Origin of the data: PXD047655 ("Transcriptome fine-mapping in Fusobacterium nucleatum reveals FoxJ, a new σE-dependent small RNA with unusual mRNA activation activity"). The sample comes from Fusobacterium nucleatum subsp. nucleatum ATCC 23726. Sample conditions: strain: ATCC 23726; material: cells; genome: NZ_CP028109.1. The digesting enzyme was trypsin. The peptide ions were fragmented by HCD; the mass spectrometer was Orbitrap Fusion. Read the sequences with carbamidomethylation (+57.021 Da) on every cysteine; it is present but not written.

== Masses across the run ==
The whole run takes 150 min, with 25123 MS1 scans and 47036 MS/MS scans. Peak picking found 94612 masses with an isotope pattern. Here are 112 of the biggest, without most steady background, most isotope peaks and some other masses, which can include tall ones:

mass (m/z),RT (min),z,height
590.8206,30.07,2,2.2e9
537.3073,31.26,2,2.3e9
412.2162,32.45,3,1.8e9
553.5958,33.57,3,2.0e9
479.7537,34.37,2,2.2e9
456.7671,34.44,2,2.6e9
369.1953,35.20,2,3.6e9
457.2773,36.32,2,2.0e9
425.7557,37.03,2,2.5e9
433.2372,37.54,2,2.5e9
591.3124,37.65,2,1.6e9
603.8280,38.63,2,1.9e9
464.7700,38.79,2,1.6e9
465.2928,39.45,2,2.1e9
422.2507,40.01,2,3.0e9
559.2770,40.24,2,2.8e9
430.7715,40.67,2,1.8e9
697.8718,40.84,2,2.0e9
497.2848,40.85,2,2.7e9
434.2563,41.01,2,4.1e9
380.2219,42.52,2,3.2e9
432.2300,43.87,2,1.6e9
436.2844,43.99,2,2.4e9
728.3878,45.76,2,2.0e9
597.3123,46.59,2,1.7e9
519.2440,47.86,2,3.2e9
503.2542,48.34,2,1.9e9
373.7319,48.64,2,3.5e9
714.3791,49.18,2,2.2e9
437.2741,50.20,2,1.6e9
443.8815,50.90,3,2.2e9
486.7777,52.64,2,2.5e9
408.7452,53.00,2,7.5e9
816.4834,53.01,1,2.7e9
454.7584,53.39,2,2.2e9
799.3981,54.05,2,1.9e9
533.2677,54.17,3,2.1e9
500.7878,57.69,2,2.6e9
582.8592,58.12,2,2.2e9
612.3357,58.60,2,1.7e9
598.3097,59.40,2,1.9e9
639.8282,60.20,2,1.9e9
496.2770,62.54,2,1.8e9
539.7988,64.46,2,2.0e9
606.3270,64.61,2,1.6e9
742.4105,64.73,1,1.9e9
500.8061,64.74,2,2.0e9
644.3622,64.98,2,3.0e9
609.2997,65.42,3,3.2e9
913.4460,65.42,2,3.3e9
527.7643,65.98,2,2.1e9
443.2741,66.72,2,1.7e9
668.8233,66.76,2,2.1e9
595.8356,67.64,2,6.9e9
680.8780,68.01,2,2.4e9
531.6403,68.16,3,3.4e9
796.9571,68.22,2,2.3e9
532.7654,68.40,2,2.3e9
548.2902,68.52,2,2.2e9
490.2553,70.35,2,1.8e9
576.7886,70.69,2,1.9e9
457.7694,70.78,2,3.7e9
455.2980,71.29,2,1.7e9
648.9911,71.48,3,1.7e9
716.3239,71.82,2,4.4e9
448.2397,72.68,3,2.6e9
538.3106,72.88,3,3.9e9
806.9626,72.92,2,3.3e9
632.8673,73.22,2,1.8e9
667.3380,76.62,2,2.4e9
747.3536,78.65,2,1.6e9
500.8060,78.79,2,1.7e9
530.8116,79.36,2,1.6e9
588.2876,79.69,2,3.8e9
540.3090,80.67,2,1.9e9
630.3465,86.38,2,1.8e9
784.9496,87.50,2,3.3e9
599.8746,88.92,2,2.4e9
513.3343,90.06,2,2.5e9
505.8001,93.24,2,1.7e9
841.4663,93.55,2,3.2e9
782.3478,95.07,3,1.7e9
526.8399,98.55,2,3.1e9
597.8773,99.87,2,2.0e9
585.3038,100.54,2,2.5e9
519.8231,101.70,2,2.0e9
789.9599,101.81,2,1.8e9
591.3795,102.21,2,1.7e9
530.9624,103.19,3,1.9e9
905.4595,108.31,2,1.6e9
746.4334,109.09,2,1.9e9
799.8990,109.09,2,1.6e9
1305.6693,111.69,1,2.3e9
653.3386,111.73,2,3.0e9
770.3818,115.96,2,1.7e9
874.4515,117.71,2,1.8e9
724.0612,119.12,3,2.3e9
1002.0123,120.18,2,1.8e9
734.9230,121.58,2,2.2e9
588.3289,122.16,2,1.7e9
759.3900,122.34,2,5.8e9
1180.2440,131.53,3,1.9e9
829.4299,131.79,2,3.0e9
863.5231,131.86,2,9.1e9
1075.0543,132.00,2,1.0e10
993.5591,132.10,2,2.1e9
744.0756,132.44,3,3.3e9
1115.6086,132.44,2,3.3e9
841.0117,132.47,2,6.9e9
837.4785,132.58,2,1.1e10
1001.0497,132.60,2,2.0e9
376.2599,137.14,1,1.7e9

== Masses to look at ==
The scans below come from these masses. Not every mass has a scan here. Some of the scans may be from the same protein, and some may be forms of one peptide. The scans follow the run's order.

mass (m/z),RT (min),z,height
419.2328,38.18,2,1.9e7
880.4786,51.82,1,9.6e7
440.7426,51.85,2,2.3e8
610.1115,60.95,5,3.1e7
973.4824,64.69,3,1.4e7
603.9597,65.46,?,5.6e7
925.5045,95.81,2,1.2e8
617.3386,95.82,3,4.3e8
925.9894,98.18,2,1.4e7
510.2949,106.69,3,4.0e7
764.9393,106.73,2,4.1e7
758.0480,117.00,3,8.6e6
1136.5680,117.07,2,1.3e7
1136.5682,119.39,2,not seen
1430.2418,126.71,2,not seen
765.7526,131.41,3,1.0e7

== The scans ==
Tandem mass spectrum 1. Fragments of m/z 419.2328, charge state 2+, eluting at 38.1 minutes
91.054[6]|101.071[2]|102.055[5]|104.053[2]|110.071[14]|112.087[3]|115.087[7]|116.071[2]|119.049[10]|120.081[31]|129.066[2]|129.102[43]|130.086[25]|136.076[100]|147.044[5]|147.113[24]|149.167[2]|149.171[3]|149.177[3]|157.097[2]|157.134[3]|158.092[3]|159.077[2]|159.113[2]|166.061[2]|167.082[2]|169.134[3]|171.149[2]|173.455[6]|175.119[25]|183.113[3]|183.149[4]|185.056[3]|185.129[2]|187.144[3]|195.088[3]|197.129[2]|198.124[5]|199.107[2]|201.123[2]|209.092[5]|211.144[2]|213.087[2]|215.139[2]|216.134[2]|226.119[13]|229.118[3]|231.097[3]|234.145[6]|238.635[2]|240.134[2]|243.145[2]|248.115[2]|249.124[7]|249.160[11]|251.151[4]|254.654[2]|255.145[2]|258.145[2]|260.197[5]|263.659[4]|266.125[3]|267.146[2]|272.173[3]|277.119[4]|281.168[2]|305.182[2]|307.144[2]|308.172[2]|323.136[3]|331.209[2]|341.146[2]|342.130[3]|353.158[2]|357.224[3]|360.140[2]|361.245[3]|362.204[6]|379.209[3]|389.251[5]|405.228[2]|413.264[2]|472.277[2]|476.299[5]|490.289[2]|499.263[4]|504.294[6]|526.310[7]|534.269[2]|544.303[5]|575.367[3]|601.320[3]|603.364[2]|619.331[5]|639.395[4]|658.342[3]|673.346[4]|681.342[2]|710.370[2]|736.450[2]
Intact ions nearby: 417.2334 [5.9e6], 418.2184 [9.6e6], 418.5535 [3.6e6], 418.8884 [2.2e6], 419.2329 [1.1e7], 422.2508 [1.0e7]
Marked peaks: 147.113 y1+; 234.145 y2+; 305.182 y3+; 362.204 y4+; 499.263 y5+; 226.119 b2+; 238.635 b4++; 267.146 b5++; 129.102 y1-H2O+; 130.086 y1-NH3+; 216.134 y2-H2O+; 209.092 b2-NH3+; 673.346 b7-H2O+; 198.124 a2+; 266.125 internal-HGA; 308.172 internal-IHG; 353.158 internal-HGAS; 379.209 internal-QIH; 101.071 immonium Q; 110.071 immonium H
Candidate: PQIHGASK
P(correct): 99%
Could also be: none in contention

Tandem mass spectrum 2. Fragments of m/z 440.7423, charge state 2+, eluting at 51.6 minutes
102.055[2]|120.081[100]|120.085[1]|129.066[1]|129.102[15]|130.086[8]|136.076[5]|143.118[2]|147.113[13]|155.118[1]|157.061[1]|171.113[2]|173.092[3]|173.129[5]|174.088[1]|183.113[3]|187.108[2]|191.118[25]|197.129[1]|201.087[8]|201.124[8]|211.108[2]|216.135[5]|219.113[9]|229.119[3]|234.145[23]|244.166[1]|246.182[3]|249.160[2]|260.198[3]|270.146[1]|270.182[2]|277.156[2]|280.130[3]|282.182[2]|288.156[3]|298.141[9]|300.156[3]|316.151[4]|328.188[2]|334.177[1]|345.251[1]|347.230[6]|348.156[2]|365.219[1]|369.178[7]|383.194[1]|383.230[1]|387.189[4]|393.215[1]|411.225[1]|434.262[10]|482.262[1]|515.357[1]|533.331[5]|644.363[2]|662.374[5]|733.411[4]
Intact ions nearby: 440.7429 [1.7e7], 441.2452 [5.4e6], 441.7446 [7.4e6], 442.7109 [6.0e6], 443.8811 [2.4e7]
Marked peaks: 147.113 y1+; 234.145 y2+; 347.230 y3+; 434.262 y4+; 533.331 y5+; 662.374 y6+; 733.411 y7+; 219.113 b2+; 348.156 b3+; 129.102 y1-H2O+; 130.086 y1-NH3+; 216.135 y2-H2O+; 644.363 y6-H2O+; 191.118 a2+; 173.092 internal-AE-CO; 173.129 internal-SI-CO; 183.113 internal-SI-H2O; 187.108 internal-VS; 201.087 internal-AE; 201.124 internal-SI; 211.108 internal-EV-H2O; 229.119 internal-EV; 270.146 internal-SIS-H2O; 288.156 internal-SIS; 298.141 internal-EVS-H2O; 300.156 internal-AEV; 316.151 internal-EVS; 387.189 internal-AEVS; 102.055 immonium E; 120.081 immonium F
Candidate: FAEVSISK
P(correct): 99%
Could also be: none in contention

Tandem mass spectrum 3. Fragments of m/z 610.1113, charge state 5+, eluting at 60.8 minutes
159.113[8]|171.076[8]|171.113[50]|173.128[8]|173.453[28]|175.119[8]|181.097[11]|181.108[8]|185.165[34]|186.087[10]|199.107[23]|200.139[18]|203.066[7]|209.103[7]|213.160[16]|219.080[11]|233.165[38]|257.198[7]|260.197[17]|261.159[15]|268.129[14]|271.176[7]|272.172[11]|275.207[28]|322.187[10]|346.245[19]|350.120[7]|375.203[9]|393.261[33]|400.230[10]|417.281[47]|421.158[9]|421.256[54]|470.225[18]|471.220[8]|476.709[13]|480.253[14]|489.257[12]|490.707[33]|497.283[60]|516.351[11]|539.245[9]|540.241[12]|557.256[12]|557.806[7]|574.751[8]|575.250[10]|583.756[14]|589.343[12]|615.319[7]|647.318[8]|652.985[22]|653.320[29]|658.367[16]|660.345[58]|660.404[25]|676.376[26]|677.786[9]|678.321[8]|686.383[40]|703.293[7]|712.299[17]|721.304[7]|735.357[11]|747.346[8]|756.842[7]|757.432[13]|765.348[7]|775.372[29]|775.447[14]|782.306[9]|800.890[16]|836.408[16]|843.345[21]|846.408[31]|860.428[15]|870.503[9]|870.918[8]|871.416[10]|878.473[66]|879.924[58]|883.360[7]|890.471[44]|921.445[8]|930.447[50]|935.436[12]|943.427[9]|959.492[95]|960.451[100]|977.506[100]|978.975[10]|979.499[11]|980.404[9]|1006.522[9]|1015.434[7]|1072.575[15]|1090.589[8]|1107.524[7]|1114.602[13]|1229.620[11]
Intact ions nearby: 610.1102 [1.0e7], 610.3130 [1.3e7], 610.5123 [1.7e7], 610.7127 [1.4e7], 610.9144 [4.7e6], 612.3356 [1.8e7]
Marked peaks: 275.207 y2+; 346.245 y3+; 417.281 y4+; 516.351 y5+; 660.404 y7+; 878.473 y9+; 1114.602 y11+; 557.806 y11++; 1229.620 y12+; 615.319 y12++; 800.890 y15++; 836.408 y16++; 879.924 y17++; 930.447 y18++; 978.975 y19++; 652.985 y19+++; 213.160 b2+; 421.256 b4+; 589.343 b6+; 676.376 b7+; 775.447 b8+; 890.471 b9+; 977.506 b10+; 489.257 b10++; 1090.589 b11+; 257.198 y2-H2O+; 735.357 y14-NH3++; 870.918 y17-H2O++; 871.416 y17-NH3++; 921.445 y18-H2O++; 658.367 b7-H2O+; 757.432 b8-H2O+; 959.492 b10-H2O+; 480.253 b10-H2O++; 1072.575 b11-H2O+; 185.165 a2+; 393.261 a4+; 171.113 internal-VA; 181.097 internal-PT-H2O; 181.108 internal-AH-CO; 186.087 internal-AN; 199.107 internal-PT; 200.139 internal-AK; 203.066 internal-DS; 209.103 internal-AH; 219.080 internal-SM; 271.176 internal-AAK; 322.187 internal-LAH; 470.225 internal-PASVD; 471.220 internal-PTSAN; 557.256 internal-PASVDS; 653.320 y19+++ 13C
Candidate: VLAHPASVDSIPTSANQEDHVSMGSVAAKK
P(correct): 99%
Could also be: none in contention

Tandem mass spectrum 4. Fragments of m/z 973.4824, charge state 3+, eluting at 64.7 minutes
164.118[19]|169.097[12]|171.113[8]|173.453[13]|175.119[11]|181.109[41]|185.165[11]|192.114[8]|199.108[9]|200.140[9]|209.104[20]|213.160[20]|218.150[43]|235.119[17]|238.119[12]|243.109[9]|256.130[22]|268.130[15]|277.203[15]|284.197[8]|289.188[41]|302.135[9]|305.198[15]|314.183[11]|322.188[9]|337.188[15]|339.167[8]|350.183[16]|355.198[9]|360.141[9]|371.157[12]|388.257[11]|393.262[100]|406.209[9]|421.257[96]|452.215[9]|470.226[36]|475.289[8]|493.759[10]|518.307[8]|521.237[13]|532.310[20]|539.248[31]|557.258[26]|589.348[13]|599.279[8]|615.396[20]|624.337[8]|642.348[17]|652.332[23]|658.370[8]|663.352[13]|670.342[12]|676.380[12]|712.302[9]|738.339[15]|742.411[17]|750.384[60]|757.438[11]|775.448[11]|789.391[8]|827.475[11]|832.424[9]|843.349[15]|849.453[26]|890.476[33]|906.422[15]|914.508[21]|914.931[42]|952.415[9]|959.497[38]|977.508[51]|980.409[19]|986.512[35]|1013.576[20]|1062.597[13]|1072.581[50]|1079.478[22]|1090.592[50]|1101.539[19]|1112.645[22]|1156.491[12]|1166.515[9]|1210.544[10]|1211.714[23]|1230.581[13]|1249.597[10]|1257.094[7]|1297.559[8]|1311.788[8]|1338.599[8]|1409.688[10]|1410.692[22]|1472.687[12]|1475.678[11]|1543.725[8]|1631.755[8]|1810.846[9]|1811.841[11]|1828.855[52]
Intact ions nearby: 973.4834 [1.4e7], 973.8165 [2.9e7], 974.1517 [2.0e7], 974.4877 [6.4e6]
Against scan 3, this peptide measures about 128.09 Da lighter. Recurring here: that scan's b2+, b4+, b6+, b7+, b8+, b9+, b10+ and b11+. Shifted by that mass: scan 3's y3+ to 218.150 (y2+ here), y4+ to 289.188 (y3+ here), y5+ to 388.257 (y4+ here), y7+ to 532.310 (y6+ here), y9+ to 750.384 (y8+ here).
Marked peaks: 218.150 y2+; 289.188 y3+; 388.257 y4+; 475.289 y5+; 532.310 y6+; 663.352 y7+; 750.384 y8+; 849.453 y9+; 986.512 y10+; 493.759 y10++; 1101.539 y11+; 1230.581 y12+; 1472.687 y14+; 1543.725 y15+; 1828.855 y18+; 914.931 y18++; 1249.597 y25++; 213.160 b2+; 284.197 b3+; 421.257 b4+; 518.307 b5+; 589.348 b6+; 676.380 b7+; 775.448 b8+; 890.476 b9+; 977.508 b10+; 1090.592 b11+; 200.140 y2-H2O+; 832.424 y9-NH3+; 1810.846 y18-H2O+; 1811.841 y18-NH3+; 906.422 y18-NH3++; 658.370 b7-H2O+; 757.438 b8-H2O+; 959.497 b10-H2O+; 1072.581 b11-H2O+; 1257.094 b25-H2O++; 185.165 a2+; 393.262 a4+; 1062.597 a11+; 169.097 internal-PA; 171.113 internal-VA; 181.109 internal-AH-CO; 199.108 internal-PT; 209.104 internal-AH; 235.119 internal-HP; 238.119 internal-PAS-H2O; 243.109 internal-NQ; 256.130 internal-PAS; 302.135 internal-SVD; 322.188 internal-LAH; 355.198 internal-PASV; 470.226 internal-PASVD; 557.258 internal-PASVDS; 599.279 internal-PTSANQ
Candidate: VLAHPASVDSIPTSANQEDHVSMGSVAAK
P(correct): 99%
Could also be: none in contention
Probably mixed in: GFKGDEVVVVSPDVGGVKR (2+, m/z 972.53): 175.119 y1+; 615.396 y6+; 827.475 y8+; 914.508 y9+; 1013.576 y10+; 1112.645 y11+; 1211.714 y12+

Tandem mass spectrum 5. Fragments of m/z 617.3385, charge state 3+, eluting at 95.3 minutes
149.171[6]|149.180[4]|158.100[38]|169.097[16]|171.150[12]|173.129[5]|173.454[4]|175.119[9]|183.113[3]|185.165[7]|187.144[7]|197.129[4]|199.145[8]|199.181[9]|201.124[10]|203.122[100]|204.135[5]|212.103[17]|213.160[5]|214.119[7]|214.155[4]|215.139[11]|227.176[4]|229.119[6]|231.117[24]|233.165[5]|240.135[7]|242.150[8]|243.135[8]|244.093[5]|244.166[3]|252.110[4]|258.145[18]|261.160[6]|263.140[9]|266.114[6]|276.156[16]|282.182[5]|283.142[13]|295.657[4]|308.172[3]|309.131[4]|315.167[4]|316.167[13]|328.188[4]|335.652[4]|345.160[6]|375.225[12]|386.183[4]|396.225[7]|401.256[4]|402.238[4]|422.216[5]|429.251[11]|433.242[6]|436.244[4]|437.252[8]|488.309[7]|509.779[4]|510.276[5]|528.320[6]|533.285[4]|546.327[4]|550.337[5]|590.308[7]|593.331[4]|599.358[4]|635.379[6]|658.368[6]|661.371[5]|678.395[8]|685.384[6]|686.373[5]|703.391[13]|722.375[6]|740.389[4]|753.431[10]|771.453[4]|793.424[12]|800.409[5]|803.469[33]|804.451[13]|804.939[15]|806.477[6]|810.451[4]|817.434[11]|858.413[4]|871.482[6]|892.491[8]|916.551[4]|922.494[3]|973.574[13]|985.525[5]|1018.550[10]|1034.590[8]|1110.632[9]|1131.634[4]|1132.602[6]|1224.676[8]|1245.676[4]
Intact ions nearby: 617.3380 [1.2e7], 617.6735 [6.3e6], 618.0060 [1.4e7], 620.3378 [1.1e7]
Marked peaks: 276.156 y2+; 375.225 y3+; 488.309 y4+; 635.379 y5+; 803.469 y7+; 402.238 y7++; 916.551 y8+; 973.574 y9+; 1110.632 y10+; 1224.676 y11+; 753.431 y14++; 810.451 y15++; 231.117 b2+; 345.160 b3+; 258.145 y2-H2O+; 203.122 a2+; 282.182 internal-PAI; 283.142 internal-NPA; 308.172 internal-HGL; 309.131 internal-NHG; 316.167 internal-PAF; 396.225 internal-NPAI; 422.216 internal-INHG; 429.251 internal-LPAF; 528.320 internal-PAFLV; 533.285 internal-PAINH; 590.308 internal-PAINHG
Candidate: MVNPAINHGLPAFLVEK
P(correct): 99%
Could also be: none in contention

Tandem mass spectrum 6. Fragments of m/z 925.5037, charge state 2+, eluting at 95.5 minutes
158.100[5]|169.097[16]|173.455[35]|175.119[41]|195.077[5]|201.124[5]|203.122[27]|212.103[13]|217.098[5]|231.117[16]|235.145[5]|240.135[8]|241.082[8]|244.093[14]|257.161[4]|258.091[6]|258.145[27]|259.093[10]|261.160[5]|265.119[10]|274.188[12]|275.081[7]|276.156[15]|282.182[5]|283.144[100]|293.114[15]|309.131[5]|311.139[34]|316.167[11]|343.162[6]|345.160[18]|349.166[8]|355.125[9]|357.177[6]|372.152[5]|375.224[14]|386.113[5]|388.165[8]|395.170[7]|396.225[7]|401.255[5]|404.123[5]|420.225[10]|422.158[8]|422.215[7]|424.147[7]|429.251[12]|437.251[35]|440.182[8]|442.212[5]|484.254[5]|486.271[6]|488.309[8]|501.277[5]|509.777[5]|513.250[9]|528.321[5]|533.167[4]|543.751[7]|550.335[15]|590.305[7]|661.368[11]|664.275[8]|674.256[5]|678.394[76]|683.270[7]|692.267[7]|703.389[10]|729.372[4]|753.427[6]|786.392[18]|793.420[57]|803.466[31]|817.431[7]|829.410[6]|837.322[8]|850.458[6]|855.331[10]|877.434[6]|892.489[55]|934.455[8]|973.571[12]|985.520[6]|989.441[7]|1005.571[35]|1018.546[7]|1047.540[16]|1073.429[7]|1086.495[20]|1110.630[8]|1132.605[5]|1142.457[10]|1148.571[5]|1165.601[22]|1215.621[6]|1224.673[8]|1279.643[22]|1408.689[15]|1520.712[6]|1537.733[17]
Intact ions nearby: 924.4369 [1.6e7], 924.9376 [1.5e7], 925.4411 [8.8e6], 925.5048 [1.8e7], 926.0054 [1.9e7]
The same neutral mass as scan 5, at another charge and at about the same time. The peaks in common include scan 5's y2+, y3+, y4+, y7+, y9+, y10+, y11+ and y14++.
Marked peaks: 276.156 y2+; 375.224 y3+; 488.309 y4+; 803.466 y7+; 973.571 y9+; 1110.630 y10+; 1224.673 y11+; 753.427 y14++; 231.117 b2+; 345.160 b3+; 442.212 b4+; 513.250 b5+; 877.434 b8+; 934.455 b9+; 1047.540 b10+; 1215.621 b12+; 258.145 y2-H2O+; 203.122 a2+
Candidate: MVNPAINHGLPAFLVEK
P(correct): 99%
Could also be: none in contention
Probably mixed in: FYEENCLVDQIYVR (2+, m/z 924.44): 175.119 y1+; 274.188 y2+; 311.139 b2+; 437.251 y3+; 440.182 b3+; 550.335 y4+; 678.394 y5+; 683.270 b5+; 793.420 y6+; 892.489 y7+; 1005.571 y8+; 1165.601 y9+; 1279.643 y10+; 1408.689 y11+; 1537.733 y12+

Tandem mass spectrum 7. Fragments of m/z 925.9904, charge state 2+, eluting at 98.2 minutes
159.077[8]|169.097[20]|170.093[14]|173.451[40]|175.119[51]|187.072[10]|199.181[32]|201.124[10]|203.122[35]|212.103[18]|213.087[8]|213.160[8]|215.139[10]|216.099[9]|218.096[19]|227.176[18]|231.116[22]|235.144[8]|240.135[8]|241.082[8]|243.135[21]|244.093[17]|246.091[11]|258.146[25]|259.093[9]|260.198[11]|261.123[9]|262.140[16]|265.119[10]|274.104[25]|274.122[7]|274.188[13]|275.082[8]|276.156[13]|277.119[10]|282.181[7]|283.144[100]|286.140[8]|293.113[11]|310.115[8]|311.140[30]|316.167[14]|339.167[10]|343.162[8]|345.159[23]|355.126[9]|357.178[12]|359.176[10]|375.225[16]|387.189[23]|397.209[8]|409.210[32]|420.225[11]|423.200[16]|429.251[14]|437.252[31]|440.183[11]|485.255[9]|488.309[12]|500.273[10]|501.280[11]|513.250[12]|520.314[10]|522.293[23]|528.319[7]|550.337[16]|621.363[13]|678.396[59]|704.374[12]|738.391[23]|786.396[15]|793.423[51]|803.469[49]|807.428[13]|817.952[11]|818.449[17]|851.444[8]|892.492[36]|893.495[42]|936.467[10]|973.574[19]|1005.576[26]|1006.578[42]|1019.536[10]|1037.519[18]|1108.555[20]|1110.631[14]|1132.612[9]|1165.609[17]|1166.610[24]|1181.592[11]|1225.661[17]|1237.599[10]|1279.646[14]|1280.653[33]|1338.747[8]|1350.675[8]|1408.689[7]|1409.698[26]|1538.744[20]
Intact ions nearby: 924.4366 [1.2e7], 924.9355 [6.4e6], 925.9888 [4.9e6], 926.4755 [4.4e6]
Compared with scan 5, this peptide measures about 0.97 Da heavier. The peaks in common include scan 5's b2+, b3+, y2+, y3+, y4+, y7+, y9+ and y10+. Moved by the same mass: that scan's y11+ to 1225.661.
Marked peaks: 276.156 y2+; 375.225 y3+; 488.309 y4+; 803.469 y7+; 973.574 y9+; 1110.631 y10+; 1225.661 y11+; 1338.747 y12+; 231.116 b2+; 345.159 b3+; 513.250 b5+; 258.146 y2-H2O+; 203.122 a2+; 485.255 a5+
Candidate: MVNPAIN[+0.9840]HGLPAFLVEK
P(correct): 90%
Could also be: none in contention

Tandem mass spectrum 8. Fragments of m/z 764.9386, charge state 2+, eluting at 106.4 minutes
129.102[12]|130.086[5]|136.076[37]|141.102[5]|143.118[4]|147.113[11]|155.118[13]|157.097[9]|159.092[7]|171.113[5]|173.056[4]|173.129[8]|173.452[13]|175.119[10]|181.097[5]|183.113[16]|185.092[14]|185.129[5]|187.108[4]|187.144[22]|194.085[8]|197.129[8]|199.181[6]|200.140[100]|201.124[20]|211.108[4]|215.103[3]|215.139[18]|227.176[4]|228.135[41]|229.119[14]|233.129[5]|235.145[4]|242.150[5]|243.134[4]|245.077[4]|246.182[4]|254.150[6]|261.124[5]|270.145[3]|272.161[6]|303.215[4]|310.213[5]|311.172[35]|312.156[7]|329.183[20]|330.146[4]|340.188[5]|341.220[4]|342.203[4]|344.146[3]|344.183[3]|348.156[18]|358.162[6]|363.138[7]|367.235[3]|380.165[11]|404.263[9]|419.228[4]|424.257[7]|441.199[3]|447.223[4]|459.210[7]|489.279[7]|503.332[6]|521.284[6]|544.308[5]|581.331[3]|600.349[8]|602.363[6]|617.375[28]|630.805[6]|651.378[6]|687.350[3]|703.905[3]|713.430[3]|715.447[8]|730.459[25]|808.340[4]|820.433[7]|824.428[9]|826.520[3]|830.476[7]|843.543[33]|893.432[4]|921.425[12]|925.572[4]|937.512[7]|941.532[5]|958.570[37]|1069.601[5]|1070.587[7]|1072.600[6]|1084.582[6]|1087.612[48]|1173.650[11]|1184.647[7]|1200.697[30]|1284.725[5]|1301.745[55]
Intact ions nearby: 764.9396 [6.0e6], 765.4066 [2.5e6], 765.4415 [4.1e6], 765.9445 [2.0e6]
Marked peaks: 147.113 y1+; 303.215 y2+; 404.263 y3+; 503.332 y4+; 617.375 y5+; 730.459 y6+; 843.543 y7+; 958.570 y8+; 1087.612 y9+; 544.308 y9++; 1200.697 y10+; 1301.745 y11+; 651.378 y11++; 228.135 b2+; 329.183 b3+; 129.102 y1-H2O+; 130.086 y1-NH3+; 600.349 y5-NH3+; 713.430 y6-NH3+; 826.520 y7-NH3+; 1069.601 y9-H2O+; 1070.587 y9-NH3+; 1284.725 y11-NH3+; 211.108 b2-NH3+; 311.172 b3-H2O+; 312.156 b3-NH3+; 424.257 b4-H2O+; 200.140 a2+; 173.129 internal-VT-CO; 183.113 internal-VT-H2O; 187.144 internal-IT-CO; 197.129 internal-IT-H2O; 199.181 internal-LI-CO; 201.124 internal-VT; 215.139 internal-IT; 227.176 internal-LI; 229.119 internal-DL; 243.134 internal-LE; 245.077 internal-ED; 341.220 internal-LIN; 342.203 internal-DLI; 344.183 internal-TLE; 358.162 internal-LED; 459.210 internal-TLED
Candidate: NITLEDLINVTRK
P(correct): 99%
Could also be: none in contention

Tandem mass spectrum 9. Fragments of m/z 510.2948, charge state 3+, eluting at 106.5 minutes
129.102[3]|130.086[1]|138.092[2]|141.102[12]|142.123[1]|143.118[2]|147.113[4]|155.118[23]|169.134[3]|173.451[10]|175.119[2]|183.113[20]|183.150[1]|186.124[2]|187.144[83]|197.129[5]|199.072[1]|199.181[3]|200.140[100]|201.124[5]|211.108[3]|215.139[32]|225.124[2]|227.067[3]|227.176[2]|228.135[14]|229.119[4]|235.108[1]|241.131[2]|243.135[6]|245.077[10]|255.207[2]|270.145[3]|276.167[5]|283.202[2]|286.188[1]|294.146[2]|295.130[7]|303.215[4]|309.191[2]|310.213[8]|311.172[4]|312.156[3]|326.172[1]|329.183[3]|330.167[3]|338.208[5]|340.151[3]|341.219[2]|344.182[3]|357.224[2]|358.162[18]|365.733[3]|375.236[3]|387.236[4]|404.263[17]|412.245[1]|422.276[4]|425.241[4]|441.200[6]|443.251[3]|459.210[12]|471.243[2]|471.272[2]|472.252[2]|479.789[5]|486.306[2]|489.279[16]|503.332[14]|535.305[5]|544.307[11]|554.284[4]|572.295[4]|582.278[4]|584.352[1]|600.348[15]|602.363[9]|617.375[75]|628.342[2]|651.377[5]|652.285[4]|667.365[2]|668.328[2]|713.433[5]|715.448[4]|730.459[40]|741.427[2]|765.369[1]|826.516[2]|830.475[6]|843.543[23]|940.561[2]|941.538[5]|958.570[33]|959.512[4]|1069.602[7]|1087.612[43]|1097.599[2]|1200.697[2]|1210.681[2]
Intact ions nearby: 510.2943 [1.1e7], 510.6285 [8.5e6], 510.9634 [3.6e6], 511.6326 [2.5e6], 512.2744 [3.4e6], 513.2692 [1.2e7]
Same neutral mass as scan 8, at another charge and at about the same time. The peaks in common include scan 8's y5+, y6+, y7+, y8+, y9+, y9++, y10+ and y11++.
Marked peaks: 147.113 y1+; 303.215 y2+; 404.263 y3+; 503.332 y4+; 617.375 y5+; 309.191 y5++; 730.459 y6+; 365.733 y6++; 843.543 y7+; 422.276 y7++; 958.570 y8+; 479.789 y8++; 1087.612 y9+; 544.307 y9++; 1200.697 y10+; 651.377 y11++; 228.135 b2+; 329.183 b3+; 129.102 y1-H2O+; 130.086 y1-NH3+; 286.188 y2-NH3+; 387.236 y3-NH3+; 486.306 y4-NH3+; 600.348 y5-NH3+; 713.433 y6-NH3+; 826.516 y7-NH3+; 940.561 y8-H2O+; 941.538 y8-NH3+; 471.272 y8-NH3++; 1069.602 y9-H2O+; 535.305 y9-H2O++; 211.108 b2-NH3+; 311.172 b3-H2O+; 312.156 b3-NH3+; 425.241 b4-NH3+; 554.284 b5-NH3+; 668.328 b6-H2O+; 200.140 a2+; 183.113 internal-VT-H2O; 187.144 internal-IT-CO; 197.129 internal-IT-H2O; 199.181 internal-LI-CO; 201.124 internal-VT; 215.139 internal-IT; 225.124 internal-LE-H2O; 227.067 internal-ED-H2O; 227.176 internal-LI; 229.119 internal-DL; 243.135 internal-LE; 245.077 internal-ED; 326.172 internal-TLE-H2O; 340.151 internal-LED-H2O; 341.219 internal-LIN; 344.182 internal-TLE; 357.224 internal-VTR; 358.162 internal-LED; 459.210 internal-TLED; 471.243 internal-LEDL
Candidate: NITLEDLINVTRK
P(correct): 99%
Could also be: none in contention

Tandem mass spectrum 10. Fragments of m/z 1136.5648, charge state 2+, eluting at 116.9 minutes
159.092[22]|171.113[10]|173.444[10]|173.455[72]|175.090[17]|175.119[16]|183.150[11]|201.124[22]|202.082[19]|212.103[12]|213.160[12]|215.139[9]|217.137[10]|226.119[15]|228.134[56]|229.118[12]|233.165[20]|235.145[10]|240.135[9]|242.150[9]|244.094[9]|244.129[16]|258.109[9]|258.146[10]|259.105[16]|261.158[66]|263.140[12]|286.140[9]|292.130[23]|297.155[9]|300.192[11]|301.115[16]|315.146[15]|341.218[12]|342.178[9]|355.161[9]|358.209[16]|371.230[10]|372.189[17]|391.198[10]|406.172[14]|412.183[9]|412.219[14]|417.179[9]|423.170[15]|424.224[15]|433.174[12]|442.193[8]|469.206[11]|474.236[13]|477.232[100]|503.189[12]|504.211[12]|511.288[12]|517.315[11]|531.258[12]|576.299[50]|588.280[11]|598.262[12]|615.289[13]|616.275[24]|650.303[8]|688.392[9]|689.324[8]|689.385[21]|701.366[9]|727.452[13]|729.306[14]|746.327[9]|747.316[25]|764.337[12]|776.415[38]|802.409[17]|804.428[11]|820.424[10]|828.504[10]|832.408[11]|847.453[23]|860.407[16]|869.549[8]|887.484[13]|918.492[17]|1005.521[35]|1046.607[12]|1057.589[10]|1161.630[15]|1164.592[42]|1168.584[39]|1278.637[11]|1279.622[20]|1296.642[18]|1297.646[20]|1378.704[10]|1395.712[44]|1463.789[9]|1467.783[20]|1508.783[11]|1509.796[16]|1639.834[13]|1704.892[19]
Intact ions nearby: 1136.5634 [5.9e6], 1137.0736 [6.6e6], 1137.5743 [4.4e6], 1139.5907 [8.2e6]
Marked peaks: 261.158 y2+; 477.232 y4+; 576.299 y5+; 689.385 y6+; 776.415 y7+; 847.453 y8+; 918.492 y9+; 1005.521 y10+; 1168.584 y11+; 1296.642 y12+; 1395.712 y13+; 1508.783 y14+; 1639.834 y15+; 820.424 y15++; 228.134 b3+; 342.178 b4+; 764.337 b8+; 244.129 y2-NH3+; 372.189 y3-H2O+; 1278.637 y12-H2O+; 1279.622 y12-NH3+; 412.183 b5-NH3+; 469.206 b6-NH3+; 615.289 b7-H2O+; 616.275 b7-NH3+; 746.327 b8-H2O+; 747.316 b8-NH3+; 860.407 b9-NH3+; 171.113 internal-GL; 201.124 internal-SL; 202.082 internal-NS; 213.160 internal-IV; 244.094 internal-EN; 259.105 internal-NSG; 292.130 internal-QY; 300.192 internal-SLV; 341.218 internal-IVQ; 371.230 internal-ASLV; 391.198 internal-VQY; 406.172 internal-NSGF; 423.170 internal-SGFM; 1297.646 y12+ 13C; 1509.796 y14+ 13C
Candidate: GGLNSGFMIVQYSAASLVSENK
P(correct): 99%
Could also be: none in contention

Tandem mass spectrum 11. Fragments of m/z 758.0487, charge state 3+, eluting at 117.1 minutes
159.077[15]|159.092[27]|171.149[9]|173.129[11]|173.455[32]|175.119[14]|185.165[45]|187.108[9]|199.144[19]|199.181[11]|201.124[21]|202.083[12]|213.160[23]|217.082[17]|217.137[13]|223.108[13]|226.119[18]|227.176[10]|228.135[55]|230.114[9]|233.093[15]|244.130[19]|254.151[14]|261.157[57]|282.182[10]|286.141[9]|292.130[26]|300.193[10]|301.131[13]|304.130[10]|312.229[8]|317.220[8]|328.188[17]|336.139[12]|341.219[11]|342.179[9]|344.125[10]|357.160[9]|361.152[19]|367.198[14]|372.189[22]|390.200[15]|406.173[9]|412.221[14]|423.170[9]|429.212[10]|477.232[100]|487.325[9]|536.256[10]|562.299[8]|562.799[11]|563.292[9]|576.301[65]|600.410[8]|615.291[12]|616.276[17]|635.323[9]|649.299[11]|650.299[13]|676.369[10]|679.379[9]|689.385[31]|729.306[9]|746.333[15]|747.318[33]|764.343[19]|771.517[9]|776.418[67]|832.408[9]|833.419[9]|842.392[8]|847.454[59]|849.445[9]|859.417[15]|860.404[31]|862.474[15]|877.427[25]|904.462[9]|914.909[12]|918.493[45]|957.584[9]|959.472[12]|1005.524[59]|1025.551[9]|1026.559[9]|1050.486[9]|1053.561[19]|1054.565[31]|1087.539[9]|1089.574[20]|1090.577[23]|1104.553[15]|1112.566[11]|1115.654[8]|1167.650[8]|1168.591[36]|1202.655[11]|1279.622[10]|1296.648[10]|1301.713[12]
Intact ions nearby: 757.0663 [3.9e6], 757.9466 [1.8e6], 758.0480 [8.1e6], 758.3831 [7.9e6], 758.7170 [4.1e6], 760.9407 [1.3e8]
The same neutral mass as scan 10, at another charge and at about the same time. Recurring here: that scan's y5+, y6+, y7+, y8+, y9+, y10+, y11+ and y12+.
Marked peaks: 261.157 y2+; 390.200 y3+; 477.232 y4+; 576.301 y5+; 689.385 y6+; 776.418 y7+; 847.454 y8+; 918.493 y9+; 1005.524 y10+; 1168.591 y11+; 1296.648 y12+; 228.135 b3+; 342.179 b4+; 429.212 b5+; 764.343 b8+; 877.427 b9+; 1104.553 b11+; 244.130 y2-NH3+; 372.189 y3-H2O+; 230.114 y4-H2O++; 1279.622 y12-NH3+; 615.291 b7-H2O+; 616.276 b7-NH3+; 746.333 b8-H2O+; 747.318 b8-NH3+; 859.417 b9-H2O+; 860.404 b9-NH3+; 959.472 b10-NH3+; 159.077 internal-SA; 173.129 internal-SL-CO; 185.165 internal-IV-CO; 187.108 internal-VS; 201.124 internal-SL; 202.083 internal-NS; 213.160 internal-IV; 217.082 internal-SE; 282.182 internal-SLV-H2O; 292.130 internal-QY; 300.193 internal-SLV; 336.139 internal-GFM; 341.219 internal-IVQ; 406.173 internal-NSGF; 423.170 internal-SGFM
Candidate: GGLNSGFMIVQYSAASLVSENK
P(correct): 99%
Could also be: none in contention

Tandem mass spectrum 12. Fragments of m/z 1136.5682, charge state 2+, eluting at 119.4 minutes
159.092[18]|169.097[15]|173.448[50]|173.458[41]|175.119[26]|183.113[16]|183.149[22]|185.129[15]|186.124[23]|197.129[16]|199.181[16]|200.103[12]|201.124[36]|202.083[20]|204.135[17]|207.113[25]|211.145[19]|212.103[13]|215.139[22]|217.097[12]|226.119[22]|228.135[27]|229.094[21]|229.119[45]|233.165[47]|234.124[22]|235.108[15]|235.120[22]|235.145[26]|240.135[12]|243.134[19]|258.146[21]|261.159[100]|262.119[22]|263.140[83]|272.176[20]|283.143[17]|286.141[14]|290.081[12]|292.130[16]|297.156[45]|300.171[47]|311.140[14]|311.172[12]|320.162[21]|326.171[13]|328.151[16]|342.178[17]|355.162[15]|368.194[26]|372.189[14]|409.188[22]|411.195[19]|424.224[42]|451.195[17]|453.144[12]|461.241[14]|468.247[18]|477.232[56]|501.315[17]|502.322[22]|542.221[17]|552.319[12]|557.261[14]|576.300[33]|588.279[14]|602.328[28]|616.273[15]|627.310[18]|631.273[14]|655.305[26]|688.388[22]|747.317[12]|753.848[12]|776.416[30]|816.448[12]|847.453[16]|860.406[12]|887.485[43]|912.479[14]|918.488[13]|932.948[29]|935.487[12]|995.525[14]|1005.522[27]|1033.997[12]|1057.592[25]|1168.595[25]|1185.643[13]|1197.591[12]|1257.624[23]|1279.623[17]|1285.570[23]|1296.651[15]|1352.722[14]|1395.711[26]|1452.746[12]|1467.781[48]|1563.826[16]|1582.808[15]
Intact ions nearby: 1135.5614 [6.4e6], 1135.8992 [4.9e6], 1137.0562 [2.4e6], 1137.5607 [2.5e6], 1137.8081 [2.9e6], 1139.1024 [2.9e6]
The same neutral mass as scan 11, at another charge, but 2 min later. Recurring here: scan 11's y4+, y5+, y7+, y8+, y9+, y10+, y11+ and y12+.
Marked peaks: 261.159 y2+; 477.232 y4+; 576.300 y5+; 776.416 y7+; 847.453 y8+; 918.488 y9+; 1005.522 y10+; 1168.595 y11+; 1296.651 y12+; 1395.711 y13+; 228.135 b3+; 342.178 b4+; 372.189 y3-H2O+; 1279.623 y12-NH3+; 411.195 b5-H2O+; 616.273 b7-NH3+; 747.317 b8-NH3+; 860.406 b9-NH3+; 292.130 internal-SGF
Candidate: GGLNSGFMIVQYSAASLVSENK
P(correct): 99%
Could also be: none in contention

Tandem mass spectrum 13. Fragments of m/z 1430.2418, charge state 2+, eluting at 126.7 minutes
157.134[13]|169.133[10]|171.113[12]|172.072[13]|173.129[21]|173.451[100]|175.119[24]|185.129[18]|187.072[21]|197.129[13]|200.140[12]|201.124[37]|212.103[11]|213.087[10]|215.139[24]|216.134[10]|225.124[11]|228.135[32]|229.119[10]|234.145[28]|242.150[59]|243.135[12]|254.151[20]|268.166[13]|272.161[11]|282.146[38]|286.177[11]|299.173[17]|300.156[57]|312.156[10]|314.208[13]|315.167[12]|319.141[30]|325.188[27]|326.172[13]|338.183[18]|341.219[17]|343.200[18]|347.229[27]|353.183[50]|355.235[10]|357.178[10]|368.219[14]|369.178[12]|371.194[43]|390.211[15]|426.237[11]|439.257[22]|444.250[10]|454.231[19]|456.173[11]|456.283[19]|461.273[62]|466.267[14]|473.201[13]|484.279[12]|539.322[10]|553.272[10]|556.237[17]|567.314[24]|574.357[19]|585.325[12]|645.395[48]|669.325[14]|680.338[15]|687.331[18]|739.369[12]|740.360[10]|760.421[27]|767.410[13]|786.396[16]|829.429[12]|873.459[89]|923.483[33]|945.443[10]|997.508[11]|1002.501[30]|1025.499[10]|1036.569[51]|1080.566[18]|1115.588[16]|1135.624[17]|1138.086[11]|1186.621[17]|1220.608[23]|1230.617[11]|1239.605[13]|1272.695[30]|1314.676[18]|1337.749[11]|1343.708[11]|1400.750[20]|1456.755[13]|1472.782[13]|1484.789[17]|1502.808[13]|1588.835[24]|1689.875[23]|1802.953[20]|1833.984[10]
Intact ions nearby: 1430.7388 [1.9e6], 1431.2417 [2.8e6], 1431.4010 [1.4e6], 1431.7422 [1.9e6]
Marked peaks: 234.145 y2+; 347.229 y3+; 461.273 y4+; 574.357 y5+; 645.395 y6+; 760.421 y7+; 923.483 y8+; 1036.569 y9+; 1272.695 y11+; 1400.750 y13+; 1588.835 y15+; 1689.875 y16+; 1802.953 y17+; 1080.566 y21++; 1138.086 y22++; 187.072 b2+; 300.156 b3+; 371.194 b4+; 484.279 b5+; 585.325 b6+; 216.134 y2-H2O+; 444.250 y4-NH3+; 1484.789 y14-NH3+; 282.146 b3-H2O+; 353.183 b4-H2O+; 466.267 b5-H2O+; 567.314 b6-H2O+; 739.369 b8-H2O+; 272.161 a3+; 343.200 a4+; 456.283 a5+; 157.134 internal-LA-CO; 171.113 internal-GL; 173.129 internal-LS-CO; 185.129 internal-LA; 197.129 internal-LT-H2O; 200.140 internal-IN-CO; 201.124 internal-LS; 215.139 internal-LT; 228.135 internal-IN; 242.150 internal-GLA; 268.166 internal-ALT-H2O; 286.177 internal-ALT; 299.173 internal-AIN; 315.167 internal-NLS; 341.219 internal-INL; 355.235 internal-GLAL
Candidate: EGLALTN[+0.9840]GTQALTSTGAHVLYDAINLSK
P(correct): 90%
Could also be: none in contention

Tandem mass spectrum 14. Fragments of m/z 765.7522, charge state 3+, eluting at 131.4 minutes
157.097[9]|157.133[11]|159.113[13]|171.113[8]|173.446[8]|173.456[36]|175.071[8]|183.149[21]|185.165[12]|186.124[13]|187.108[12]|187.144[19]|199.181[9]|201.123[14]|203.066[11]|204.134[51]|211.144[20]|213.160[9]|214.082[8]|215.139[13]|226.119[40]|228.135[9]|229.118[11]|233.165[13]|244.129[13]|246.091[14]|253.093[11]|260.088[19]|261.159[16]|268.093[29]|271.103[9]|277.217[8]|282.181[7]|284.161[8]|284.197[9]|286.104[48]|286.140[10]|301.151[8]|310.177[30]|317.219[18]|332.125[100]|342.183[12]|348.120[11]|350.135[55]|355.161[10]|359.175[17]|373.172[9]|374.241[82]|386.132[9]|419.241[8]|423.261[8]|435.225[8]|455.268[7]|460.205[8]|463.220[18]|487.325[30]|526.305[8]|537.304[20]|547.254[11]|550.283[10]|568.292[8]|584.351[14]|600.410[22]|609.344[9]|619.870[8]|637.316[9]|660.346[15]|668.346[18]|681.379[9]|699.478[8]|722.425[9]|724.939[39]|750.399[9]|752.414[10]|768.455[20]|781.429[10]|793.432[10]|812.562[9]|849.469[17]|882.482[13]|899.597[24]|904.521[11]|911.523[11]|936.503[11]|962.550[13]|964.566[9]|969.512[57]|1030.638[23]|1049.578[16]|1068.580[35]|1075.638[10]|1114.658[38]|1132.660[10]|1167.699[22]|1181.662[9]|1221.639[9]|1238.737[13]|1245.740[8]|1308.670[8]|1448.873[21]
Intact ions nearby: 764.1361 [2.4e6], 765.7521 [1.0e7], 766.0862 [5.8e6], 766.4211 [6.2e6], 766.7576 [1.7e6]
Marked peaks: 204.134 y2+; 317.219 y3+; 159.113 y3++; 374.241 y4+; 487.325 y5+; 600.410 y6+; 699.478 y7+; 812.562 y8+; 899.597 y9+; 1030.638 y10+; 1167.699 y11+; 584.351 y11++; 1238.737 y12+; 619.870 y12++; 1448.873 y14+; 724.939 y14++; 768.455 y15++; 244.129 b3+; 301.151 b4+; 186.124 y2-H2O+; 187.108 y2-NH3+; 226.119 b3-H2O+; 228.135 internal-GLG; 260.088 internal-SGD; 282.181 internal-PLA; 284.197 internal-LIG; 286.140 internal-GDL; 373.172 internal-SGDL; 419.241 internal-PLAH; 550.283 internal-PLAHM; 637.316 internal-PLAHMS
Candidate: GSVGSSGDLSPLAHMSLVLIGLGK
P(correct): 99%
Could also be: none in contention

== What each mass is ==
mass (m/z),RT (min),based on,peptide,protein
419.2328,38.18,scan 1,PQIHGASK,hutH1
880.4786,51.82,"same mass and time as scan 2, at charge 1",FAEVSISK,hutH1
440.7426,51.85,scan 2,FAEVSISK,hutH1
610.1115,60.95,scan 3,VLAHPASVDSIPTSANQEDHVSMGSVAAKK,hutH1
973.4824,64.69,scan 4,VLAHPASVDSIPTSANQEDHVSMGSVAAK,hutH1
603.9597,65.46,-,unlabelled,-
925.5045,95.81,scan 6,MVNPAINHGLPAFLVEK,a variant or close relative of hutH1
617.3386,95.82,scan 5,MVNPAINHGLPAFLVEK,a variant or close relative of hutH1
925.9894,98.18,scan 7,MVNPAIN[+0.9840]HGLPAFLVEK,a variant or close relative of hutH1
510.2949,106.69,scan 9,NITLEDLINVTRK,hutH1
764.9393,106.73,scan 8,NITLEDLINVTRK,hutH1
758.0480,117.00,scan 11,GGLNSGFMIVQYSAASLVSENK,hutH1
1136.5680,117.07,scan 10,GGLNSGFMIVQYSAASLVSENK,hutH1
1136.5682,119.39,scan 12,GGLNSGFMIVQYSAASLVSENK,hutH1
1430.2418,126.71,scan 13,EGLALTN[+0.9840]GTQALTSTGAHVLYDAINLSK,hutH1
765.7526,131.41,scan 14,GSVGSSGDLSPLAHMSLVLIGLGK,hutH1

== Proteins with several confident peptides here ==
- Scans 1, 2, 3, 4, 5, 6, 7, 8, 9, 10, 11, 12, 13 and 14: 9 peptides of Histidine ammonia-lyase 1 (hutH1, Q8RFC2) or of its close relatives.